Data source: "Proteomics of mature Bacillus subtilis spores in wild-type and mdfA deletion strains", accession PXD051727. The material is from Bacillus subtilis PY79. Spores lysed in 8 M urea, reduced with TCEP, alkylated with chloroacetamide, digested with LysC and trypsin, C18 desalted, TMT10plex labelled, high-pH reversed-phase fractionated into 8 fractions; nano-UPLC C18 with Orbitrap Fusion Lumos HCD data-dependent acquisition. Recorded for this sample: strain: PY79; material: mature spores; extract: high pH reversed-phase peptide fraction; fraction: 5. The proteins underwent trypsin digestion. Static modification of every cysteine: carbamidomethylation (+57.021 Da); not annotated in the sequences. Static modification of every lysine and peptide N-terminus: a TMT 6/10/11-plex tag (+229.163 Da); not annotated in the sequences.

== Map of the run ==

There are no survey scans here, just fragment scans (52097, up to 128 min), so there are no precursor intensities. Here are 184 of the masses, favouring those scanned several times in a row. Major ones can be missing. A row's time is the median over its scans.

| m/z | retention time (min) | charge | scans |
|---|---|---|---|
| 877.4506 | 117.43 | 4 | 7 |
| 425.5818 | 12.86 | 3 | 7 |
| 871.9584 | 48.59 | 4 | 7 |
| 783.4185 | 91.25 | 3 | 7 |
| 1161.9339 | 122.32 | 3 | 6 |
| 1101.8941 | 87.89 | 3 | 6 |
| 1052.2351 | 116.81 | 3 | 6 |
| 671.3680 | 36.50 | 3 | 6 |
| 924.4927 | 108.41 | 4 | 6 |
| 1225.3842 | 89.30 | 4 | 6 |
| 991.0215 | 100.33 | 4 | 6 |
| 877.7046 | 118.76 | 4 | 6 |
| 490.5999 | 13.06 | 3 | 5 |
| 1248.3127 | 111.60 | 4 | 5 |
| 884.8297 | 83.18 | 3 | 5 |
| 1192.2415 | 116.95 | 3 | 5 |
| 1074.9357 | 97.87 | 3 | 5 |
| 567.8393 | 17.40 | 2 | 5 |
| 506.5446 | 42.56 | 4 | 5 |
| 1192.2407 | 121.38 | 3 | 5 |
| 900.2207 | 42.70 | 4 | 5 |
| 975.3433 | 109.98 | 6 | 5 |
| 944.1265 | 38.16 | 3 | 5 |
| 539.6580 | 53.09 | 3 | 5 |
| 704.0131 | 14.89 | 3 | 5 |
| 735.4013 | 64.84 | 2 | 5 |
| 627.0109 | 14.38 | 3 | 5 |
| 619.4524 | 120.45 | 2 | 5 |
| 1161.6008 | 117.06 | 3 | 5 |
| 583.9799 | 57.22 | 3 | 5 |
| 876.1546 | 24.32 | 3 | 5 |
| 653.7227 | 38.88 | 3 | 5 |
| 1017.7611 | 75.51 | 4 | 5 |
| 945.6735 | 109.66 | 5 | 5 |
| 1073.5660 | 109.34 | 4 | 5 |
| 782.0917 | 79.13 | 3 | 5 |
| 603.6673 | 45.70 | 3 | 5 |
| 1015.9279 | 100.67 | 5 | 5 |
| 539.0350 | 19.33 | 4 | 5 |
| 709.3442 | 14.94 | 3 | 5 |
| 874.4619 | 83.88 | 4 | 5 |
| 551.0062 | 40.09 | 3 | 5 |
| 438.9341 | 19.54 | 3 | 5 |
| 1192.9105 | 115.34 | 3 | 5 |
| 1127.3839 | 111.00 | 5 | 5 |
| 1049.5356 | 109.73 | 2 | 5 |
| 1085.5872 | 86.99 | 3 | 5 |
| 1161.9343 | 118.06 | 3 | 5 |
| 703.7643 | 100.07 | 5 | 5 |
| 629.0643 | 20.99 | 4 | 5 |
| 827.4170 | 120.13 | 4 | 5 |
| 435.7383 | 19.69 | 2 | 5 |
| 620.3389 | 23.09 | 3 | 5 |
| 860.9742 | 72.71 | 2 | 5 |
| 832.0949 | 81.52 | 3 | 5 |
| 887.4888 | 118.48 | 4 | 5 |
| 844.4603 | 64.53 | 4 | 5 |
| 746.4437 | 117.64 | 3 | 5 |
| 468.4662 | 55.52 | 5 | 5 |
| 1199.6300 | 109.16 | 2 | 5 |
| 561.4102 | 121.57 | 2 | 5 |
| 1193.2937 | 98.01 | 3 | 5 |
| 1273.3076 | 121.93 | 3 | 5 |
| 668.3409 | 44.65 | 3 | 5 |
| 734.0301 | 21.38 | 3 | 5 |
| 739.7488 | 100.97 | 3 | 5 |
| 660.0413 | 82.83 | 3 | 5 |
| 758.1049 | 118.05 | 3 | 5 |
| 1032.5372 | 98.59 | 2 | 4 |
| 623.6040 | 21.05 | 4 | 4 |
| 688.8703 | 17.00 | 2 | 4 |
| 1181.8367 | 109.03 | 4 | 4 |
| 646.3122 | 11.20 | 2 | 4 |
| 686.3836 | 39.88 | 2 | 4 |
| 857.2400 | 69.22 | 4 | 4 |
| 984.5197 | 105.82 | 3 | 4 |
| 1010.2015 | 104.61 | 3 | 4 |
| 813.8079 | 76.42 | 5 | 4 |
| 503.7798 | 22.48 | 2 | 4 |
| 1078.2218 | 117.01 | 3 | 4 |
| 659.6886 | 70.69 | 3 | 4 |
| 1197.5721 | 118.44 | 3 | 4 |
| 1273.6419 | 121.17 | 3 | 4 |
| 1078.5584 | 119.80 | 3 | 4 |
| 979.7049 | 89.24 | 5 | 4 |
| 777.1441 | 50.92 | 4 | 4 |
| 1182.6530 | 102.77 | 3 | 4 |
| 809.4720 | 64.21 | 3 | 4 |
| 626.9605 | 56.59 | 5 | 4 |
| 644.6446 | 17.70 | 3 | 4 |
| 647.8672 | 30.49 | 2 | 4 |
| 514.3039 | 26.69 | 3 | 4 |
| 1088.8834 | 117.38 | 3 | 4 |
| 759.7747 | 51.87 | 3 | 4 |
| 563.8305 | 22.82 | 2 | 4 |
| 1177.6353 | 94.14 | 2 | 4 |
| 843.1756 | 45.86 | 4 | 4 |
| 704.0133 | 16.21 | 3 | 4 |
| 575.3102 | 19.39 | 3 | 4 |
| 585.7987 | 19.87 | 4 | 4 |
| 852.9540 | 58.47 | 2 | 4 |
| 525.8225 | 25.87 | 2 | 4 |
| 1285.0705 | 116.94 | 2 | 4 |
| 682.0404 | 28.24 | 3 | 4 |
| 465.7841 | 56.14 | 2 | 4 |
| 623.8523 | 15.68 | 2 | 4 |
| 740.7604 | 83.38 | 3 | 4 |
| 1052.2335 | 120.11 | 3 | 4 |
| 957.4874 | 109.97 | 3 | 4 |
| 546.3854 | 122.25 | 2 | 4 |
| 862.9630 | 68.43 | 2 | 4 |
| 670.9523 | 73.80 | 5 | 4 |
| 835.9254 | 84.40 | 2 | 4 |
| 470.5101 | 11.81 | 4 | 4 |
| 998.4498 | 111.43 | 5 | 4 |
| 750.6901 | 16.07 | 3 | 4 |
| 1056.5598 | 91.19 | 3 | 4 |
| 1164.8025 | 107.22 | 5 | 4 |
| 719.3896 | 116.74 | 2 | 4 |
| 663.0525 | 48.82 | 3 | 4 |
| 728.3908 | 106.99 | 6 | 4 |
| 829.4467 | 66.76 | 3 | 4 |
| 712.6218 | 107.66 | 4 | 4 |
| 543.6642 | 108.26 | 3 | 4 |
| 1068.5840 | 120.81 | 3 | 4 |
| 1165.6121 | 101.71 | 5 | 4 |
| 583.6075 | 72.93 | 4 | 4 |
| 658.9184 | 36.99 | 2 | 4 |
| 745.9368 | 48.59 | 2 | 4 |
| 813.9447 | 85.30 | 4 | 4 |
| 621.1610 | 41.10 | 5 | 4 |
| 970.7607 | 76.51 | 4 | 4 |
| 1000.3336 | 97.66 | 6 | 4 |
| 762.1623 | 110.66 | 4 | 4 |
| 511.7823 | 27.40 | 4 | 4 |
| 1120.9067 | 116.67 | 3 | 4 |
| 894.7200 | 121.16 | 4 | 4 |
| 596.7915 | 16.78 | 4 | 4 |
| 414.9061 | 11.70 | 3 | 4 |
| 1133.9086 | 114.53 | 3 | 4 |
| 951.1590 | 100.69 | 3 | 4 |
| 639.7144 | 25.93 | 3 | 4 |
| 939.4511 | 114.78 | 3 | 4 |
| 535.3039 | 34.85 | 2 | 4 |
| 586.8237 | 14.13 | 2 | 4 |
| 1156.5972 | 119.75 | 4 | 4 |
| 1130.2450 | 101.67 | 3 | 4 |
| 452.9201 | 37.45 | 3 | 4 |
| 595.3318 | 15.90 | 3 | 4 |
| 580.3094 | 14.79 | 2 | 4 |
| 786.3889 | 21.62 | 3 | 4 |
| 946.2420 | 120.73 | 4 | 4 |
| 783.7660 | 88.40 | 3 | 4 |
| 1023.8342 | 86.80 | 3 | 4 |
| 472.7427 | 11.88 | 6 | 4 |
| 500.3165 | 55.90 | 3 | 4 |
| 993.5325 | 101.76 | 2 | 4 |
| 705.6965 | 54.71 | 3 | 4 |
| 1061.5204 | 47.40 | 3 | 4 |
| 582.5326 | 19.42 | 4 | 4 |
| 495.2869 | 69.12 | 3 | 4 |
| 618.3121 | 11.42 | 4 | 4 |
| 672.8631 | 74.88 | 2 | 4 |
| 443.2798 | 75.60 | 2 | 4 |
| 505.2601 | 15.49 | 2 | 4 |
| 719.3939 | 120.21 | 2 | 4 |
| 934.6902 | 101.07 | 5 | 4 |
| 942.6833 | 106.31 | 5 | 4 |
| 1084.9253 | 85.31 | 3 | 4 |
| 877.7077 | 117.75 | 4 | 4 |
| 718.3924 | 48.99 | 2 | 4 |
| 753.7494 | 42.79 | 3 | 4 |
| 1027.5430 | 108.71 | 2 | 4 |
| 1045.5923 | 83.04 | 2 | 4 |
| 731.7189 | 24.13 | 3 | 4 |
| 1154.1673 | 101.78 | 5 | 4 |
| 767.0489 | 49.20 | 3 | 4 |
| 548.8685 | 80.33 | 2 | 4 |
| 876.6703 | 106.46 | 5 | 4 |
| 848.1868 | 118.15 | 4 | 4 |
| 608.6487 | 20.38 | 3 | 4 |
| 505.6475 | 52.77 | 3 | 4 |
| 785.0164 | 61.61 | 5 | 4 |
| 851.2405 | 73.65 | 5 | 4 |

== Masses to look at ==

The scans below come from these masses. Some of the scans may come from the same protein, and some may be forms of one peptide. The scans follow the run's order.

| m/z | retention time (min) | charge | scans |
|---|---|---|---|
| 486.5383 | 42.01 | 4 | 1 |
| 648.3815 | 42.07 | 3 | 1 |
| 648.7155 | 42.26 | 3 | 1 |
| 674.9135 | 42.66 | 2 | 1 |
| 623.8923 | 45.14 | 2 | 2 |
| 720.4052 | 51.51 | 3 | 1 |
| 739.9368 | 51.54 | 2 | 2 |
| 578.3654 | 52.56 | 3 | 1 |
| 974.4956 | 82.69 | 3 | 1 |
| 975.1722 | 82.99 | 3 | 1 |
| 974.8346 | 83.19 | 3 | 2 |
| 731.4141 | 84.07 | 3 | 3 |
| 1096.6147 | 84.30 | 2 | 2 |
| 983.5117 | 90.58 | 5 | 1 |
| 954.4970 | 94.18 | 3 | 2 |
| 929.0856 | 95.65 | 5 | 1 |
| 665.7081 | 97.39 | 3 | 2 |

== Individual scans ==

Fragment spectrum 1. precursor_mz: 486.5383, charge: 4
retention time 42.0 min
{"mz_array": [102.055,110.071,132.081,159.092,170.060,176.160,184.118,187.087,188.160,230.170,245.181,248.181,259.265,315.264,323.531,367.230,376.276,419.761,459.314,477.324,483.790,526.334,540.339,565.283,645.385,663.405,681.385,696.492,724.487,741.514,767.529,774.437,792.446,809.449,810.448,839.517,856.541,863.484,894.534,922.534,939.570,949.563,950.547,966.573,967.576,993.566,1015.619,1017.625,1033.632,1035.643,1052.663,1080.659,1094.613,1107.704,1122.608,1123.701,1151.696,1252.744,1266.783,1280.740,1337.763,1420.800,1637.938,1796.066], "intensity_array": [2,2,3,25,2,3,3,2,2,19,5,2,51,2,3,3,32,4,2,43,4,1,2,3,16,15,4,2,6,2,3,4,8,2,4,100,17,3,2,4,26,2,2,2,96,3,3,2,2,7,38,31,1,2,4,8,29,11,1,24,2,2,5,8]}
Peak identities: 376.276 y1 | 477.324 y2 | 663.405 y3 | 792.446 y4 | 863.484 y5 | 367.230 b1 | 184.118 b1++ | 724.487 b2 | 839.517 b3 | 967.576 b4 | 1080.659 b5 | 1151.696 b6 | 1280.740 b7 | 459.314 y2-H2O | 774.437 y4-H2O | 949.563 b4-H2O | 950.547 b4-NH3 | 696.492 a2 | 1052.663 a5 | 1123.701 a6 | 1252.744 a7 | 102.055 immonium E | 110.071 immonium H | 159.092 immonium W | 230.170 whole tag
Best hit: HKDQIAEWTK
Estimated confidence: high
Close rivals: none close
From: Glycine betaine-binding protein OpuAC (opuAC, P46922)

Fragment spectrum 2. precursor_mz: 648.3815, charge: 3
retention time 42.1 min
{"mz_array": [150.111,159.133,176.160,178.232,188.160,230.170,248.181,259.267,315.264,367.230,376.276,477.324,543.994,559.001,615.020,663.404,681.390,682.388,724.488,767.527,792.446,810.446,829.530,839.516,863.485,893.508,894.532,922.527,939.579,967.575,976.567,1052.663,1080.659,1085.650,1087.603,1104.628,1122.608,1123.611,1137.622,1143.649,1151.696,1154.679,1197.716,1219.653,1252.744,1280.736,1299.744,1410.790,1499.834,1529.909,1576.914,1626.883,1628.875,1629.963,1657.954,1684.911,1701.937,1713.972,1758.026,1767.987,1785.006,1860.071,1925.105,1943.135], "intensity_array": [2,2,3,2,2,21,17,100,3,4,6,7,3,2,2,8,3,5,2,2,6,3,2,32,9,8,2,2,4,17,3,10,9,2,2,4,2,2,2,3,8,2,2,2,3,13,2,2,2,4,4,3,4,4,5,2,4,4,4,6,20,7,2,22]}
The same neutral mass as scan 1, in a different charge state and at about the same time. The peaks in common include that scan's b5, b6, b7, y1, y2, y3, y4 and y5.
Peak identities: 376.276 y1 | 477.324 y2 | 663.404 y3 | 792.446 y4 | 863.485 y5 | 976.567 y6 | 1104.628 y7 | 1219.653 y8 | 1576.914 y9 | 367.230 b1 | 724.488 b2 | 839.516 b3 | 967.575 b4 | 1080.659 b5 | 1151.696 b6 | 1280.736 b7 | 1087.603 y7-NH3 | 939.579 a4 | 1052.663 a5 | 1252.744 a7 | 1943.135 p | 230.170 whole tag
Best hit: HKDQIAEWTK
Estimated confidence: high
Close rivals: none close
From: Glycine betaine-binding protein OpuAC (opuAC, P46922)

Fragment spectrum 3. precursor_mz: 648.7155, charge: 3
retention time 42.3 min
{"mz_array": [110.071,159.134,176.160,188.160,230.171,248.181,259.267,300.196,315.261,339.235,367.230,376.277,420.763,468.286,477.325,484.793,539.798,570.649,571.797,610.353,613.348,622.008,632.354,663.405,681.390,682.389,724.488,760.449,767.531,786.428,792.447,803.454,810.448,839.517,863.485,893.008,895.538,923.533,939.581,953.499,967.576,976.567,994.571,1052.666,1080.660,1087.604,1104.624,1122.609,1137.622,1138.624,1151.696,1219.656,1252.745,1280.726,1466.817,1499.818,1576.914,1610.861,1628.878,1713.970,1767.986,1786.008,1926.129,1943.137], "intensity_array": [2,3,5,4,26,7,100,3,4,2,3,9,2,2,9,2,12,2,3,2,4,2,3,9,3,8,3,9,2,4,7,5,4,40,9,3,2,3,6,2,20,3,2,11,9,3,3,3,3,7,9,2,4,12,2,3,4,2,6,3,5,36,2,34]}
Peak identities: 376.277 y1 | 477.325 y2 | 663.405 y3 | 792.447 y4 | 863.485 y5 | 976.567 y6 | 1104.624 y7 | 1219.656 y8 | 1576.914 y9 | 367.230 b1 | 724.488 b2 | 839.517 b3 | 967.576 b4 | 1080.660 b5 | 1151.696 b6 | 1466.817 b8 | 1087.604 y7-NH3 | 632.354 b7-NH3++ | 339.235 a1 | 939.581 a4 | 1052.666 a5 | 1943.137 p | 110.071 immonium H | 230.171 whole tag
Best hit: HKDQIAEWTK with an M+1 precursor
Estimated confidence: high
Close rivals: none close
From: Glycine betaine-binding protein OpuAC (opuAC, P46922)

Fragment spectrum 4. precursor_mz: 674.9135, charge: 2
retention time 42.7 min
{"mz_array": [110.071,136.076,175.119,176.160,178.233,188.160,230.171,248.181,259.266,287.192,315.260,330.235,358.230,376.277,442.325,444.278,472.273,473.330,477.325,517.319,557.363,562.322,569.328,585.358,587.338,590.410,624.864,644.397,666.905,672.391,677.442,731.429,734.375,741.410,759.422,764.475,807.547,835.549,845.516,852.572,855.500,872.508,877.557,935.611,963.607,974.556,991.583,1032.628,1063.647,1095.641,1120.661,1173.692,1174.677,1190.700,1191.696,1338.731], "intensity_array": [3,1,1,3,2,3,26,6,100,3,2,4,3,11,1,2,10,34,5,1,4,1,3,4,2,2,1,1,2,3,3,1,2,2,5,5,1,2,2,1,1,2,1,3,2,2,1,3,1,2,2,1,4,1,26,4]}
Peak identities: 376.277 y1 | 477.325 y2 | 590.410 y3 | 677.442 y4 | 764.475 y5 | 877.557 y6 | 287.192 b1 | 358.230 b2 | 472.273 b3 | 585.358 b4 | 672.391 b5 | 759.422 b6 | 872.508 b7 | 741.410 b6-H2O | 330.235 a2 | 444.278 a3 | 557.363 a4 | 644.397 a5 | 731.429 a6 | 230.171 whole tag
Best hit: GANISSITK
Estimated confidence: high
Close rivals: none close
From: Polyisoprenyl-teichoic acid--peptidoglycan teichoic acid transferase TagU (tagU, Q02115)

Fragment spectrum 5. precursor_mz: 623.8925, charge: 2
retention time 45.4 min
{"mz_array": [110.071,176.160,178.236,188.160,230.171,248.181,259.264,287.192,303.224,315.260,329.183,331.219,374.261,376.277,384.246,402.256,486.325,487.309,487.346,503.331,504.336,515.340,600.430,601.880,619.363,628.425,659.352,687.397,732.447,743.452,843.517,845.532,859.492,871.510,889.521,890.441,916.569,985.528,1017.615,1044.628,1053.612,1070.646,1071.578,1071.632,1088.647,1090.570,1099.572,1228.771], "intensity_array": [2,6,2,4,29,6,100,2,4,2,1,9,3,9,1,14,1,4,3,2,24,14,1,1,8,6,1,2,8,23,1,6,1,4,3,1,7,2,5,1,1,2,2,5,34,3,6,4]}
Peak identities: 376.277 y1 | 504.336 y2 | 619.363 y3 | 732.447 y4 | 845.532 y5 | 916.569 y6 | 331.219 b1 | 402.256 b2 | 515.340 b3 | 628.425 b4 | 743.452 b5 | 871.510 b6 | 486.325 y2-H2O | 487.309 y2-NH3 | 384.246 b2-H2O | 303.224 a1 | 374.261 a2 | 487.346 a3 | 600.430 a4 | 843.517 a6 | 230.171 whole tag
Best hit: TALLDQK
Estimated confidence: high
Close rivals: none close
From: Formamidopyrimidine-DNA glycosylase (mutM, O34403)

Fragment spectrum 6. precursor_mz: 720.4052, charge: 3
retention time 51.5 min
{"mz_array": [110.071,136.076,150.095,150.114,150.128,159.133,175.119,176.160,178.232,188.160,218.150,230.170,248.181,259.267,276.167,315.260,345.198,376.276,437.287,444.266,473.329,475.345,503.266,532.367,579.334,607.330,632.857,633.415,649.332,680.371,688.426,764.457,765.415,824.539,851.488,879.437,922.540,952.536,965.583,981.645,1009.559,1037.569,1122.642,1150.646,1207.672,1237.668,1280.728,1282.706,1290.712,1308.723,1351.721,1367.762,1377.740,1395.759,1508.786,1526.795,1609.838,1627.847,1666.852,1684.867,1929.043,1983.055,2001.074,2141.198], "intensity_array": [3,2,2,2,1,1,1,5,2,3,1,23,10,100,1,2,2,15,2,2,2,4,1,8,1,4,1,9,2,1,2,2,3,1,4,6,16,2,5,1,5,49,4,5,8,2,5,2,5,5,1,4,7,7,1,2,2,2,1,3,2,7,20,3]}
Peak identities: 376.276 y1 | 475.345 y2 | 532.367 y3 | 633.415 y4 | 764.457 y5 | 851.488 y6 | 952.536 y7 | 1009.559 y8 | 1122.642 y9 | 1237.668 y10 | 922.540 b4 | 1037.569 b5 | 1150.646 b6 | 1207.672 b7 | 1308.723 b8 | 1395.759 b9 | 1526.795 b10 | 1627.847 b11 | 1684.867 b12 | 1290.712 b8-H2O | 1377.740 b9-H2O | 1508.786 b10-H2O | 1609.838 b11-H2O | 1666.852 b12-H2O | 1280.728 a8 | 1367.762 a9 | 136.076 immonium Y | 230.170 whole tag
Best hit: GKYDDIGTSMTGVK
Estimated confidence: high
Close rivals: none close
From: Glycine betaine-binding protein OpuAC (opuAC, P46922)

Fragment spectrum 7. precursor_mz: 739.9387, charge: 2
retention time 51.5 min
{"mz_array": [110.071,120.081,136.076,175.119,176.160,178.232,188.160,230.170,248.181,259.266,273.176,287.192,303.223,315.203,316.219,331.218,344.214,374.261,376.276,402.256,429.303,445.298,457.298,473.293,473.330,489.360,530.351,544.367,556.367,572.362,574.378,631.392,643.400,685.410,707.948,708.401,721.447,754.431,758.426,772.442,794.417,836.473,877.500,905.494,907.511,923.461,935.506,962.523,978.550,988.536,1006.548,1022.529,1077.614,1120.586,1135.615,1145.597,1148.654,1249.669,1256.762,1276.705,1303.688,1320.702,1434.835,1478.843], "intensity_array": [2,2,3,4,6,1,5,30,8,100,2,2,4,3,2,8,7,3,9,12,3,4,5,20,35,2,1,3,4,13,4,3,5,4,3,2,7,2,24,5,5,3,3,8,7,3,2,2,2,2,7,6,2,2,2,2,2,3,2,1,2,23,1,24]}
Peak identities: 376.276 y1 | 473.330 y2 | 574.378 y3 | 721.447 y4 | 836.473 y5 | 907.511 y6 | 1077.614 y8 | 1148.654 y9 | 331.218 b1 | 402.256 b2 | 473.293 b3 | 572.362 b4 | 643.400 b5 | 758.426 b6 | 905.494 b7 | 1006.548 b8 | 556.367 y3-H2O | 988.536 b8-H2O | 303.223 a1 | 374.261 a2 | 445.298 a3 | 544.367 a4 | 877.500 a7 | 978.550 a8 | 120.081 immonium F | 230.170 whole tag
Best hit: TAAVADFTPK
Estimated confidence: fairly high
Close rivals: none close
From: Coenzyme A biosynthesis bifunctional protein CoaBC (coaBC, O35033)
Probably mixed in: NIVESYQGALR/2 at m/z 739.91, with 175.119 y1 | 457.298 b2 | 685.410 b4 | 772.442 b5 | 794.417 y7 | 923.461 y8 | 935.506 b6 | 1022.529 y9 | 1120.586 b8 | 1135.615 y10

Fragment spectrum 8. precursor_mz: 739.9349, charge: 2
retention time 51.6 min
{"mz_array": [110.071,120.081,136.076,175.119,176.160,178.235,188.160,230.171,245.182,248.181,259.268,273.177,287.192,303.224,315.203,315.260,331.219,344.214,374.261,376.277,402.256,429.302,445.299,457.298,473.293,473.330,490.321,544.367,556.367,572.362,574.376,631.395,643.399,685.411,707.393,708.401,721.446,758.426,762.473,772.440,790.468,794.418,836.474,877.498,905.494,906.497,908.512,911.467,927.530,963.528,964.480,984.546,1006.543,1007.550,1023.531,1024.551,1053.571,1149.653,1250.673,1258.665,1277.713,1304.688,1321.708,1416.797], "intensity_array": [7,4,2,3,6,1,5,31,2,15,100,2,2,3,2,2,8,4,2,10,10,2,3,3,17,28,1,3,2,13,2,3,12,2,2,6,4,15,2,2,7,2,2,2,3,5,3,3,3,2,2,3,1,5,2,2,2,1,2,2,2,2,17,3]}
Same precursor as scan 7 and at about the same time. The peaks in common include scan 7's b6, b7, b8, y1, y2, y3, y4 and y5.
Peak identities: 376.277 y1 | 473.330 y2 | 574.376 y3 | 721.446 y4 | 836.474 y5 | 331.219 b1 | 402.256 b2 | 473.293 b3 | 572.362 b4 | 643.399 b5 | 758.426 b6 | 905.494 b7 | 1006.543 b8 | 556.367 y3-H2O | 303.224 a1 | 374.261 a2 | 445.299 a3 | 544.367 a4 | 877.498 a7 | 120.081 immonium F | 230.171 whole tag
Best hit: TAAVADFTPK
Estimated confidence: high
Close rivals: none close
From: Coenzyme A biosynthesis bifunctional protein CoaBC (coaBC, O35033)
Probably mixed in: LTQAFHGSAITDEENK/3 at m/z 740.40, with 490.321 y2 | 790.468 b5 | 927.530 b6 | 964.480 y6 | 984.546 b7

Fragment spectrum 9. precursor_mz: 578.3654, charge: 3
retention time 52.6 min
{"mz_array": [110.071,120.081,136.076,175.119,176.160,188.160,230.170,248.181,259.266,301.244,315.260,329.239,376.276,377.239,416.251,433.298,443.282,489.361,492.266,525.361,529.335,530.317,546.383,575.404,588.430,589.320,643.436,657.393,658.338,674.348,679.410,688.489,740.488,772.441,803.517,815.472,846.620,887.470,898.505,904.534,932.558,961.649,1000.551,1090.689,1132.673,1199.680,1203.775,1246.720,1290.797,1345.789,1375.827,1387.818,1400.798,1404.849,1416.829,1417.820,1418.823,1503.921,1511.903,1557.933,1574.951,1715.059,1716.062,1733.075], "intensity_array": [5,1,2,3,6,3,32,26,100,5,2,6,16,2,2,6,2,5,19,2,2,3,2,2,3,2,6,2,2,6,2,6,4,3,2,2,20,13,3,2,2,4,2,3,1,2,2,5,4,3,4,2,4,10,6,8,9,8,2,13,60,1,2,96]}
Peak identities: 376.276 y1 | 846.620 y3 | 961.649 y4 | 1090.689 y5 | 1203.775 y6 | 1290.797 y7 | 1404.849 y8 | 329.239 b1 | 443.282 b2 | 530.317 b3 | 772.441 b5 | 887.470 b6 | 1000.551 b7 | 679.410 b8++ | 1387.818 y8-NH3 | 301.244 a1 | 1733.075 p | 230.170 whole tag
Best hit: VNSIEDLKK
Estimated confidence: high
Close rivals: none close
From: Glycine betaine-binding protein OpuAC (opuAC, P46922)

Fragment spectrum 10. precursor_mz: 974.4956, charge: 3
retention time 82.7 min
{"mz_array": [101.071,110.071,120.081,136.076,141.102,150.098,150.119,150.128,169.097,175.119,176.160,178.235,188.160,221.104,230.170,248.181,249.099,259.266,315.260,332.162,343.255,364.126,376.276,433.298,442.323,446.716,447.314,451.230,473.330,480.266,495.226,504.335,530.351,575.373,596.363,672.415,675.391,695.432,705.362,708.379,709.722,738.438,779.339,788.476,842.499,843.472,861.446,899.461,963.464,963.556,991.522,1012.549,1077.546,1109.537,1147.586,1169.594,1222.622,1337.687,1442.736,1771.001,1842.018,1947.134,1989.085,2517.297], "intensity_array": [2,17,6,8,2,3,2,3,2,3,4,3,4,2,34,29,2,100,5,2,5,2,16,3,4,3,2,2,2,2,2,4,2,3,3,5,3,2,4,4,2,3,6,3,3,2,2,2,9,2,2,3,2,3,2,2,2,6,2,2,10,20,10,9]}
Peak identities: 376.276 y1 | 433.298 y2 | 596.363 y3 | 695.432 y4 | 842.499 y5 | 480.266 b2 | 708.379 b4 | 1109.537 b8 | 1222.622 b9 | 963.464 b7-NH3 | 101.071 immonium Q | 110.071 immonium H | 120.081 immonium F | 136.076 immonium Y | 230.170 whole tag
Best hit: SYIN[Deamidated]SQGEIGM[Oxidation]FQLQHFVYGK
Estimated confidence: fairly high
Close rivals: none close
From: Formamidopyrimidine-DNA glycosylase (mutM, O34403)

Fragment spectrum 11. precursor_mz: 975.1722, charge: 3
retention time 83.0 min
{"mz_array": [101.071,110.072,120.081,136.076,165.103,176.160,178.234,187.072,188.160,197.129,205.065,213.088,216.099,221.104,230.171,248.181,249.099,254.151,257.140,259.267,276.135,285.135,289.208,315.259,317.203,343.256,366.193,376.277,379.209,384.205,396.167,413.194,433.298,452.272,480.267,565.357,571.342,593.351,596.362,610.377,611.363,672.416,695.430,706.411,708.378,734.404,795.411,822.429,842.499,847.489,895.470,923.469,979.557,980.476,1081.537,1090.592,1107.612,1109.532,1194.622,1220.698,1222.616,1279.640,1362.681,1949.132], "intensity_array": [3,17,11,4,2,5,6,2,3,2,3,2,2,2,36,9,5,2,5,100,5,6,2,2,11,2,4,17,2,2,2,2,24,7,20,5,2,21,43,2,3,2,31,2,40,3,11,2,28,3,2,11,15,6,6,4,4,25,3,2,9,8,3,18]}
Peak identities: 376.277 y1 | 433.298 y2 | 596.362 y3 | 695.430 y4 | 842.499 y5 | 979.557 y6 | 1107.612 y7 | 1220.698 y8 | 317.203 b1 | 480.267 b2 | 593.351 b3 | 708.378 b4 | 795.411 b5 | 923.469 b6 | 1109.532 b8 | 1222.616 b9 | 1279.640 b10 | 1090.592 y7-NH3 | 1362.681 b11-CH4SO | 289.208 a1 | 452.272 a2 | 565.357 a3 | 895.470 a6 | 1081.537 a8 | 1194.622 a9 | 187.072 internal-GE | 205.065 internal-GM[Oxidation] | 216.099 internal-SQ | 257.140 internal-HF-CO | 276.135 internal-FQ | 285.135 internal-HF | 379.209 internal-LQH | 384.205 internal-HFV | 413.194 internal-QHF | 101.071 immonium Q | 110.072 immonium H | 120.081 immonium F | 136.076 immonium Y | 230.171 whole tag
Best hit: SYIN[Deamidated]SQGEIGM[Oxidation]FQLQHFVYGK with an M+2 precursor
Estimated confidence: fairly high
Close rivals: none close
From: Formamidopyrimidine-DNA glycosylase (mutM, O34403)

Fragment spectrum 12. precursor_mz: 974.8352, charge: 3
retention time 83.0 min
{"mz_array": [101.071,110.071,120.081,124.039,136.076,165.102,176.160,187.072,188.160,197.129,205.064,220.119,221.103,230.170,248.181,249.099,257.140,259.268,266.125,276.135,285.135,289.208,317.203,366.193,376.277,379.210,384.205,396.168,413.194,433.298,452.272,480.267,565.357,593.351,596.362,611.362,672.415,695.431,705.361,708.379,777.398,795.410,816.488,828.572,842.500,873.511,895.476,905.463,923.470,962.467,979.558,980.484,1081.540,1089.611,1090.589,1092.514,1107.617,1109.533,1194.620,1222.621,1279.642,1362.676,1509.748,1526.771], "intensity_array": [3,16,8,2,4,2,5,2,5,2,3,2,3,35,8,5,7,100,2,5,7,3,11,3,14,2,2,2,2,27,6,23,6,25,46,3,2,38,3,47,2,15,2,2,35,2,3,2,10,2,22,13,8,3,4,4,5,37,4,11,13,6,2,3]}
Peak identities: 376.277 y1 | 433.298 y2 | 596.362 y3 | 695.431 y4 | 842.500 y5 | 979.558 y6 | 1107.617 y7 | 317.203 b1 | 480.267 b2 | 593.351 b3 | 708.379 b4 | 795.410 b5 | 923.470 b6 | 980.484 b7 | 1109.533 b8 | 1222.621 b9 | 1279.642 b10 | 1090.589 y7-NH3 | 777.398 b5-H2O | 905.463 b6-H2O | 1092.514 b8-NH3 | 1362.676 b11-CH4SO | 1509.748 b12-CH4SO | 289.208 a1 | 452.272 a2 | 565.357 a3 | 895.476 a6 | 1081.540 a8 | 1194.620 a9 | 187.072 internal-GE | 205.064 internal-GM[Oxidation] | 257.140 internal-HF-CO | 266.125 internal-QH | 276.135 internal-FQ | 285.135 internal-HF | 379.210 internal-LQH | 384.205 internal-HFV | 413.194 internal-QHF | 101.071 immonium Q | 110.071 immonium H | 120.081 immonium F | 136.076 immonium Y | 230.170 whole tag
Best hit: SYIN[Deamidated]SQGEIGM[Oxidation]FQLQHFVYGK with an M+1 precursor
Estimated confidence: fairly high
Close rivals: none close
From: Formamidopyrimidine-DNA glycosylase (mutM, O34403)

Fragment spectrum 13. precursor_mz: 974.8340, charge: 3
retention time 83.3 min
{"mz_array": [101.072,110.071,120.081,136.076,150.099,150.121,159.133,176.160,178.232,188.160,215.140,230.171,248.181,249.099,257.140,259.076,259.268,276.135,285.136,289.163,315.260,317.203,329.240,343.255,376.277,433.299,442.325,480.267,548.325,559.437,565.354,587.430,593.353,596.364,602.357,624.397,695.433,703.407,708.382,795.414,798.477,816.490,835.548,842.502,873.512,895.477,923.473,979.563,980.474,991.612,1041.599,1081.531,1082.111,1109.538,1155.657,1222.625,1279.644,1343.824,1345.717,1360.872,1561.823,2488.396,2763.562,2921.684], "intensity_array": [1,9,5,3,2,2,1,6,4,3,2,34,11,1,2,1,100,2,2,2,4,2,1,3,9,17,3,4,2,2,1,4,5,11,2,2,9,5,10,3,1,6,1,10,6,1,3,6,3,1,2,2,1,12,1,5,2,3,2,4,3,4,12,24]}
Peak identities: 376.277 y1 | 433.299 y2 | 596.364 y3 | 695.433 y4 | 842.502 y5 | 979.563 y6 | 317.203 b1 | 480.267 b2 | 593.353 b3 | 708.382 b4 | 795.414 b5 | 923.473 b6 | 1109.538 b8 | 1222.625 b9 | 1279.644 b10 | 565.354 a3 | 895.477 a6 | 101.072 immonium Q | 110.071 immonium H | 120.081 immonium F | 136.076 immonium Y | 230.171 whole tag
Best hit: SYIN[Deamidated]SQGEIGM[Oxidation]FQLQHFVYGK with an M+1 precursor
Estimated confidence: fairly high
Close rivals: none close
From: Formamidopyrimidine-DNA glycosylase (mutM, O34403)

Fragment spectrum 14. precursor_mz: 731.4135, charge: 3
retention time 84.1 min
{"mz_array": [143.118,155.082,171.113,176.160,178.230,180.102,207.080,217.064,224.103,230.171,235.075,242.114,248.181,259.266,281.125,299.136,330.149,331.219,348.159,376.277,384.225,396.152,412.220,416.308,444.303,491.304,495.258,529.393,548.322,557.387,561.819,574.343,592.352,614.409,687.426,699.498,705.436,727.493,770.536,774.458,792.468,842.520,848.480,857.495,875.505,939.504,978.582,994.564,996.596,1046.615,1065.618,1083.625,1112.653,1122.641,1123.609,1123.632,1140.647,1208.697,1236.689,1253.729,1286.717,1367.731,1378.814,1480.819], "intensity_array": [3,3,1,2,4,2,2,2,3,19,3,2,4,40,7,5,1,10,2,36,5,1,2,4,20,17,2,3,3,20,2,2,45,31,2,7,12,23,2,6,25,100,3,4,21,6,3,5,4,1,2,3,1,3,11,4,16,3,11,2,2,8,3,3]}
Peak identities: 376.277 y1 | 491.304 y2 | 592.352 y3 | 705.436 y4 | 792.468 y5 | 939.504 y6 | 331.219 b1 | 444.303 b2 | 557.387 b3 | 614.409 b4 | 727.493 b5 | 842.520 b6 | 996.596 b8 | 1083.625 b9 | 1140.647 b10 | 1253.729 b11 | 574.343 y3-H2O | 687.426 y4-H2O | 774.458 y5-H2O | 875.505 y6-CH4SO | 1286.717 y11-CH4SO | 978.582 b8-H2O | 1065.618 b9-H2O | 1122.641 b10-H2O | 416.308 a2 | 529.393 a3 | 699.498 a5 | 1112.653 a10 | 143.118 internal-IG-CO | 155.082 internal-PG | 171.113 internal-IG | 207.080 internal-M[Oxidation]S-CO | 217.064 internal-M[Oxidation]S-H2O | 224.103 internal-PGS-H2O | 235.075 internal-M[Oxidation]S | 242.114 internal-PGS | 299.136 internal-PGSG | 330.149 internal-IM[Oxidation]S-H2O | 348.159 internal-IM[Oxidation]S | 412.220 internal-PGSGI | 230.171 whole tag
Best hit: TIIGIDPGSGIM[Oxidation]SLTDK
Estimated confidence: high
Close rivals: none close
From: Glycine betaine-binding protein OpuAC (opuAC, P46922)

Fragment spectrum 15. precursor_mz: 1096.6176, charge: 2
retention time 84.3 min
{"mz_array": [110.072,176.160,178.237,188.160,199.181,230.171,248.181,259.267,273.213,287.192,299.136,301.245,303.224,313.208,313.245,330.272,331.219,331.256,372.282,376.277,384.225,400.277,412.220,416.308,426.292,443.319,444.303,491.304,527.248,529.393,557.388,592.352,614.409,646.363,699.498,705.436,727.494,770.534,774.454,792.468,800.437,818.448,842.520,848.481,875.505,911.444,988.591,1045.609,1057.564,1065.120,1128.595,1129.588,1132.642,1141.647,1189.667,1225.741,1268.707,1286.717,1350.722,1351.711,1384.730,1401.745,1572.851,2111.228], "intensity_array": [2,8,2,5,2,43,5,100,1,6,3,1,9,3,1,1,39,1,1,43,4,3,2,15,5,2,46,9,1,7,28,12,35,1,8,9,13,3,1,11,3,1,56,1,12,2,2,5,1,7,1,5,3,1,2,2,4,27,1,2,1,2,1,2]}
The same neutral mass as scan 14, in a different charge state and at about the same time. Recurring here: scan 14's b4, b5, b6, y1, y2, y3, y4 and y5.
Peak identities: 376.277 y1 | 491.304 y2 | 592.352 y3 | 705.436 y4 | 792.468 y5 | 1350.722 y11 | 331.219 b1 | 444.303 b2 | 557.388 b3 | 614.409 b4 | 727.494 b5 | 842.520 b6 | 774.454 y5-H2O | 875.505 y6-CH4SO | 988.591 y7-CH4SO | 1045.609 y8-CH4SO | 1132.642 y9-CH4SO | 1189.667 y10-CH4SO | 1286.717 y11-CH4SO | 1401.745 y12-CH4SO | 426.292 b2-H2O | 303.224 a1 | 416.308 a2 | 529.393 a3 | 699.498 a5 | 299.136 internal-PGSG | 412.220 internal-PGSGI | 230.171 whole tag
Best hit: TIIGIDPGSGIM[Oxidation]SLTDK
Estimated confidence: high
Close rivals: none close
From: Glycine betaine-binding protein OpuAC (opuAC, P46922)

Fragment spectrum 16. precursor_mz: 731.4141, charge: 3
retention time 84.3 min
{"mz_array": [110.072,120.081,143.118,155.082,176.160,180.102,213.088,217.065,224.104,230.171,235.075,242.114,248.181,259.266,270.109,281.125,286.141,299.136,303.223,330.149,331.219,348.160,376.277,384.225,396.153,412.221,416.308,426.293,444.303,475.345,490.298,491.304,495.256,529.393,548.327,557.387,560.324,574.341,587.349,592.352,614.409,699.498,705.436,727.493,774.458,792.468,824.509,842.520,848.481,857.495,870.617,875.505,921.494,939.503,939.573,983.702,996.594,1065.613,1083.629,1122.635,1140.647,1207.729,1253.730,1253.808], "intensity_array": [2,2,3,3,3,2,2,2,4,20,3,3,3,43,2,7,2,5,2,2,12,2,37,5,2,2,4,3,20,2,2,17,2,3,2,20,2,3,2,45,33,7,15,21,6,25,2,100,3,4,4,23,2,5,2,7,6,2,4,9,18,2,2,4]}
The same neutral mass as scan 15, at another charge and at about the same time. Shared peaks include that scan's b4, b5, b6, y1, y2, y3, y4 and y5.
Peak identities: 376.277 y1 | 491.304 y2 | 592.352 y3 | 705.436 y4 | 792.468 y5 | 939.503 y6 | 331.219 b1 | 444.303 b2 | 557.387 b3 | 614.409 b4 | 727.493 b5 | 842.520 b6 | 939.573 b7 | 996.594 b8 | 1083.629 b9 | 1140.647 b10 | 1253.730 b11 | 574.341 y3-H2O | 774.458 y5-H2O | 875.505 y6-CH4SO | 921.494 y6-H2O | 426.293 b2-H2O | 824.509 b6-H2O | 1065.613 b9-H2O | 1122.635 b10-H2O | 303.223 a1 | 416.308 a2 | 529.393 a3 | 699.498 a5 | 155.082 internal-PG | 213.088 internal-DP | 217.065 internal-M[Oxidation]S-H2O | 224.104 internal-PGS-H2O | 235.075 internal-M[Oxidation]S | 242.114 internal-PGS | 270.109 internal-DPG | 286.141 internal-GID | 299.136 internal-PGSG | 330.149 internal-IM[Oxidation]S-H2O | 348.160 internal-IM[Oxidation]S | 412.221 internal-PGSGI | 230.171 whole tag
Best hit: TIIGIDPGSGIM[Oxidation]SLTDK
Estimated confidence: high
Close rivals: none close
From: Glycine betaine-binding protein OpuAC (opuAC, P46922)

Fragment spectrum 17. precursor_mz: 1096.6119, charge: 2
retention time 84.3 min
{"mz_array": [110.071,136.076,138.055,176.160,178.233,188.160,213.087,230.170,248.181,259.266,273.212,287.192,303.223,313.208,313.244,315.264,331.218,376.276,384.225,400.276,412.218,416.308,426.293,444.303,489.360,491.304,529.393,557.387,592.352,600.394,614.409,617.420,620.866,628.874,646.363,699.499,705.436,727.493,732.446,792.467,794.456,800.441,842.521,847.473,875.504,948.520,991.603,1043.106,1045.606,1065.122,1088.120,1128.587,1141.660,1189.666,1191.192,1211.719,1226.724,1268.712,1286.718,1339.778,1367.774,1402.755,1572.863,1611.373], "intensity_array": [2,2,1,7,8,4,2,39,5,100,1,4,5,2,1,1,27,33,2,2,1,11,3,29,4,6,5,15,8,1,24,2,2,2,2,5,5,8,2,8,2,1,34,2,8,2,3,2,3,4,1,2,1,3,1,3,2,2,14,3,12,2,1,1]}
The same neutral mass as scan 14, in a different charge state and at about the same time. Recurring here: that scan's b4, b5, b6, y1, y2, y3, y4 and y5.
Peak identities: 376.276 y1 | 491.304 y2 | 592.352 y3 | 705.436 y4 | 792.467 y5 | 331.218 b1 | 444.303 b2 | 557.387 b3 | 614.409 b4 | 727.493 b5 | 842.521 b6 | 875.504 y6-CH4SO | 1045.606 y8-CH4SO | 1189.666 y10-CH4SO | 1286.718 y11-CH4SO | 426.293 b2-H2O | 303.223 a1 | 416.308 a2 | 529.393 a3 | 699.499 a5 | 213.087 internal-DP | 412.218 internal-PGSGI | 230.170 whole tag
Best hit: TIIGIDPGSGIM[Oxidation]SLTDK
Estimated confidence: high
Close rivals: none close
From: Glycine betaine-binding protein OpuAC (opuAC, P46922)

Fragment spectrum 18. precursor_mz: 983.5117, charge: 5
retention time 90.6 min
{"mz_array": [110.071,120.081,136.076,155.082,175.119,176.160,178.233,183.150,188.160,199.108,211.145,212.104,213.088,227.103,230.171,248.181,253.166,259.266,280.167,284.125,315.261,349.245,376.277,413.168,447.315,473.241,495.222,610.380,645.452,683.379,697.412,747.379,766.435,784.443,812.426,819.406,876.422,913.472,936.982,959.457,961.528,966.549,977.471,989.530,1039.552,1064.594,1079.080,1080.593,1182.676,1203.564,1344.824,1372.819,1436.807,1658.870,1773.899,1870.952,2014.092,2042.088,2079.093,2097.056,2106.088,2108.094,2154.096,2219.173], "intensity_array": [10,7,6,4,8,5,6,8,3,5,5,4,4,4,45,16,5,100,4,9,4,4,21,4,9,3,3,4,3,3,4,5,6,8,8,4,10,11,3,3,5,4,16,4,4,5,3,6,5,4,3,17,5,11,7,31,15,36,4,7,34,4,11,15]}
Peak identities: 175.119 y1 | 1182.676 y8 | 1658.870 y12 | 1773.899 y13 | 1870.952 y14 | 2097.056 y16 | 819.406 b5 | 2106.088 b15 | 2219.173 b16 | 1064.594 y7-NH3 | 1372.819 b8-CH4SO | 2042.088 b15-CH4SO | 349.245 a1 | 284.125 internal-PGE | 413.168 internal-PGEE | 110.071 immonium H | 120.081 immonium F | 136.076 immonium Y | 230.171 whole tag
Best hit: FGTM[Oxidation]HLFKPGEEAGELPLSQLGPEPDAEEFTSAYLKDR with an M+3 precursor
Estimated confidence: fairly high
Close rivals: none close
From: Formamidopyrimidine-DNA glycosylase (mutM, O34403)

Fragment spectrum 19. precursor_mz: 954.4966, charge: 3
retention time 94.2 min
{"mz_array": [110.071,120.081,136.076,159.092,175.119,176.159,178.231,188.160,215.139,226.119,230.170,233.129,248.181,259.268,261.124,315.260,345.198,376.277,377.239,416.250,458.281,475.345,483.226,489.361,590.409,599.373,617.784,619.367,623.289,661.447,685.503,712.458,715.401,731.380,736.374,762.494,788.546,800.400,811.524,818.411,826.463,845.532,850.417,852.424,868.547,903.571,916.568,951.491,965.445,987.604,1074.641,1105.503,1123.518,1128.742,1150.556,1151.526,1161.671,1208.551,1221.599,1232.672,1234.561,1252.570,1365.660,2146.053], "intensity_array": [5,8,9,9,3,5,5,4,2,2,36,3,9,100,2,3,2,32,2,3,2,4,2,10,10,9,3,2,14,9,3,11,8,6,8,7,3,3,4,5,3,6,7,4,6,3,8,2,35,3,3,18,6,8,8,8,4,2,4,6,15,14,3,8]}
Peak identities: 376.277 y1 | 489.361 y2 | 590.409 y3 | 661.447 y4 | 762.494 y5 | 345.198 b1 | 623.289 b3 | 736.374 b4 | 850.417 b5 | 965.445 b6 | 1151.526 b7 | 1252.570 b8 | 1365.660 b9 | 845.532 y6-CH4SO | 916.568 y7-CH4SO | 987.604 y8-CH4SO | 1074.641 y9-CH4SO | 1161.671 y10-CH4SO | 1234.561 b8-H2O | 136.076 immonium Y | 159.092 immonium W | 230.170 whole tag
Best hit: DYDLNDWTLISASSAAM[Oxidation]TATLK
Estimated confidence: high
Close rivals: none close
From: Glycine betaine-binding protein OpuAC (opuAC, P46922)

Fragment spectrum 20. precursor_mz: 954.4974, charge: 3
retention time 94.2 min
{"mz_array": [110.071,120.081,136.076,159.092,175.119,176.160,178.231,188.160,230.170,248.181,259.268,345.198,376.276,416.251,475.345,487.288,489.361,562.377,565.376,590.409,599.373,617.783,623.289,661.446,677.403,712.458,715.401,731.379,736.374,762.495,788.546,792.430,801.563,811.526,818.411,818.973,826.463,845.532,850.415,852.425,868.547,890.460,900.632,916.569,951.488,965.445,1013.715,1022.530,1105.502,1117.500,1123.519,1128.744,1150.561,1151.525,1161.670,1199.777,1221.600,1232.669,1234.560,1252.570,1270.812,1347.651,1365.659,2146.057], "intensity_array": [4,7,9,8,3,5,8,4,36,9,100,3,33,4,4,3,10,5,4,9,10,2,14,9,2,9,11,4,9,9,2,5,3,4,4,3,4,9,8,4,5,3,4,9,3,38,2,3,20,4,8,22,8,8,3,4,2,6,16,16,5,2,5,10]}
Same precursor as scan 19 and at about the same time. Recurring here: scan 19's b7, b8, b9, y1, y2, y3, y4 and y5.
Peak identities: 376.276 y1 | 489.361 y2 | 590.409 y3 | 661.446 y4 | 762.495 y5 | 345.198 b1 | 623.289 b3 | 736.374 b4 | 850.415 b5 | 965.445 b6 | 1151.525 b7 | 1252.570 b8 | 1365.659 b9 | 845.532 y6-CH4SO | 916.569 y7-CH4SO | 1161.670 y10-CH4SO | 1234.560 b8-H2O | 1347.651 b9-H2O | 136.076 immonium Y | 159.092 immonium W | 230.170 whole tag
Best hit: DYDLNDWTLISASSAAM[Oxidation]TATLK
Estimated confidence: high
Close rivals: none close
From: Glycine betaine-binding protein OpuAC (opuAC, P46922)
Probably mixed in: KLTVLDAASYDFTAIDDSVK/3 at m/z 953.87, with 475.345 y2 | 562.377 y3 | 677.403 y4 | 792.430 y5 | 801.563 b3 | 900.632 b4 | 1013.715 b5 | 1128.744 b6 | 1199.777 b7 | 1270.812 b8

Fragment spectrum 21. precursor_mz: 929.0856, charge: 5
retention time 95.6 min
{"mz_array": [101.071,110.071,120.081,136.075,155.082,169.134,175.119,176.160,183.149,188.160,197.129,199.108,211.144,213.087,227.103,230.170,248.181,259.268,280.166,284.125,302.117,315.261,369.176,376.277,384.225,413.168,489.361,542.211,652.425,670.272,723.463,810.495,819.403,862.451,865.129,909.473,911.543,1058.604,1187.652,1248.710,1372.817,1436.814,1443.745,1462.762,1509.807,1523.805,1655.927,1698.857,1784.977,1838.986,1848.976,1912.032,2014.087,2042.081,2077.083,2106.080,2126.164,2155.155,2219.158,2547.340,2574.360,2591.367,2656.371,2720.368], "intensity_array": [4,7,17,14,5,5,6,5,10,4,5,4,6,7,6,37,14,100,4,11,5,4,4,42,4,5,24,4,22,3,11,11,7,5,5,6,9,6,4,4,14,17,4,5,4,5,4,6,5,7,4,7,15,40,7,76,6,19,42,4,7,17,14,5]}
Peak identities: 376.277 y1 | 489.361 y2 | 652.425 y3 | 723.463 y4 | 810.495 y5 | 911.543 y6 | 1058.604 y7 | 1187.652 y8 | 819.403 b5 | 1436.814 b8 | 1848.976 b12 | 2106.080 b15 | 2219.158 b16 | 1372.817 b8-CH4SO | 1655.927 b11-CH4SO | 1784.977 b12-CH4SO | 2042.081 b15-CH4SO | 2155.155 b16-CH4SO | 155.082 internal-PG | 183.149 internal-LP-CO | 199.108 internal-PE-CO | 211.144 internal-LP | 213.087 internal-PD | 227.103 internal-PE | 284.125 internal-PGE | 413.168 internal-PGEE | 542.211 internal-PDAEE | 101.071 immonium Q | 110.071 immonium H | 120.081 immonium F | 136.075 immonium Y | 230.170 whole tag
Best hit: FGTM[Oxidation]HLFKPGEEAGELPLSQLGPEPDAEEFTSAYLK with an M+2 precursor
Estimated confidence: fairly high
Close rivals: none close
From: Formamidopyrimidine-DNA glycosylase (mutM, O34403)

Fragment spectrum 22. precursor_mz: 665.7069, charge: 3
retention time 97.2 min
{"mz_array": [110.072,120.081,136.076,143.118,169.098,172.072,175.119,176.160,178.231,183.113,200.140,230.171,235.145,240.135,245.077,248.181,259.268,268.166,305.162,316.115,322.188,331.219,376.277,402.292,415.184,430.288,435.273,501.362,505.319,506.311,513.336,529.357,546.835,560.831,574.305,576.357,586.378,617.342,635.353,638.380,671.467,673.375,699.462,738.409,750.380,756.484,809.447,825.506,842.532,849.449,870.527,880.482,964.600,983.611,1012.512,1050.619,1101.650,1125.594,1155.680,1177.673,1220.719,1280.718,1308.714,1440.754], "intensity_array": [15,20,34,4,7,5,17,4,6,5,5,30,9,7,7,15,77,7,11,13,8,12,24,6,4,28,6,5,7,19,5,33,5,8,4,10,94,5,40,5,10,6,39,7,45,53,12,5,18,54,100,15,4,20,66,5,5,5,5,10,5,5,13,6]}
Peak identities: 175.119 y1 | 322.188 y2 | 435.273 y3 | 506.311 y4 | 635.353 y5 | 750.380 y6 | 849.449 y7 | 1012.512 y8 | 1125.594 y9 | 331.219 b1 | 430.288 b2 | 529.357 b3 | 586.378 b4 | 699.462 b5 | 756.484 b6 | 870.527 b7 | 983.611 b8 | 305.162 y2-NH3 | 617.342 y5-H2O | 402.292 a2 | 501.362 a3 | 671.467 a5 | 842.532 a7 | 172.072 internal-GN | 245.077 internal-DE | 316.115 internal-DEA | 415.184 internal-VDEA | 120.081 immonium F | 136.076 immonium Y | 230.171 whole tag
Best hit: TVVGLGNIYVDEALFR
Estimated confidence: high
Close rivals: none close
From: Formamidopyrimidine-DNA glycosylase (mutM, O34403)

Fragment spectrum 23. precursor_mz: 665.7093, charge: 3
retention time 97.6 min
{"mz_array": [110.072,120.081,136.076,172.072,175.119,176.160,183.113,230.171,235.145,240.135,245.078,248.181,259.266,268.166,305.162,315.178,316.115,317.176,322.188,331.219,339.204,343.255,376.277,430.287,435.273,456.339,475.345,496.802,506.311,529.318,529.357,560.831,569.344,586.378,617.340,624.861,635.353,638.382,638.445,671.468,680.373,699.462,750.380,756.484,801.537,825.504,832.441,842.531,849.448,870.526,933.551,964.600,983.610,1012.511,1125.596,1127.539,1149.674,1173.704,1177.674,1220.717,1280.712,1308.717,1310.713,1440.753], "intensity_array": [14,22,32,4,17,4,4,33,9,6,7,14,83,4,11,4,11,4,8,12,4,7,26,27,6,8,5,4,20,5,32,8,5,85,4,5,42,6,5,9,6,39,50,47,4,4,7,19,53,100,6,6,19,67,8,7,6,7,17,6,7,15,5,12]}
The same precursor as scan 22 and at about the same time. Recurring here: scan 22's y2, y3, y4, y5, y6, y7, y8 and y9.
Peak identities: 175.119 y1 | 322.188 y2 | 435.273 y3 | 506.311 y4 | 635.353 y5 | 750.380 y6 | 849.448 y7 | 1012.511 y8 | 1125.596 y9 | 331.219 b1 | 430.287 b2 | 529.357 b3 | 586.378 b4 | 699.462 b5 | 756.484 b6 | 870.526 b7 | 983.610 b8 | 305.162 y2-NH3 | 617.340 y5-H2O | 671.468 a5 | 842.531 a7 | 172.072 internal-GN | 245.078 internal-DE | 316.115 internal-DEA | 120.081 immonium F | 136.076 immonium Y | 230.171 whole tag
Best hit: TVVGLGNIYVDEALFR
Estimated confidence: high
Close rivals: none close
From: Formamidopyrimidine-DNA glycosylase (mutM, O34403)

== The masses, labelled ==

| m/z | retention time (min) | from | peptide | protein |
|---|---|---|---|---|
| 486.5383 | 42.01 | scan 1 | HKDQIAEWTK | opuAC |
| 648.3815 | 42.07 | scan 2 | HKDQIAEWTK | opuAC |
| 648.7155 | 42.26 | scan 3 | HKDQIAEWTK with an M+1 precursor | opuAC |
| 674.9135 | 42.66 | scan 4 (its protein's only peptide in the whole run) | GANISSITK | tagU (rests on one peptide) |
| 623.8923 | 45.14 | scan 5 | TALLDQK | mutM |
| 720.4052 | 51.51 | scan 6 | GKYDDIGTSMTGVK | opuAC |
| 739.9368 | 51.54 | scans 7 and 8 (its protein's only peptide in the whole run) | TAAVADFTPK | coaBC (rests on one peptide) |
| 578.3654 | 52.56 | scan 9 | VNSIEDLKK | opuAC |
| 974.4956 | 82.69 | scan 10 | SYIN[Deamidated]SQGEIGM[Oxidation]FQLQHFVYGK | mutM |
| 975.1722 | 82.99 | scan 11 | SYIN[Deamidated]SQGEIGM[Oxidation]FQLQHFVYGK with an M+2 precursor | mutM |
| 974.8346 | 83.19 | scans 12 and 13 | SYIN[Deamidated]SQGEIGM[Oxidation]FQLQHFVYGK with an M+1 precursor | mutM |
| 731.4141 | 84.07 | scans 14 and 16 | TIIGIDPGSGIM[Oxidation]SLTDK | opuAC |
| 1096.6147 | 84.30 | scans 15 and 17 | TIIGIDPGSGIM[Oxidation]SLTDK | opuAC |
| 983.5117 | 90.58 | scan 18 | FGTM[Oxidation]HLFKPGEEAGELPLSQLGPEPDAEEFTSAYLKDR with an M+3 precursor | mutM |
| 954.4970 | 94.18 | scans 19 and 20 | DYDLNDWTLISASSAAM[Oxidation]TATLK | opuAC |
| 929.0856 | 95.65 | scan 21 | FGTM[Oxidation]HLFKPGEEAGELPLSQLGPEPDAEEFTSAYLK with an M+2 precursor | mutM |
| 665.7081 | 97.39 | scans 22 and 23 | TVVGLGNIYVDEALFR | mutM |

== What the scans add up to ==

- Scans 1, 2, 3, 6, 9, 14, 15, 16, 17, 19 and 20: 5 peptides of Glycine betaine-binding protein OpuAC (opuAC, P46922). These scans cover residues 38-54, 58-79, 173-182, 260-273 and 285-293 of its 293 residues.
- Scans 5, 10, 11, 12, 13, 18, 21, 22 and 23: 5 peptides of Formamidopyrimidine-DNA glycosylase (mutM, O34403). These scans cover residues 114-151, 161-183 and 224-244 of its 276 residues.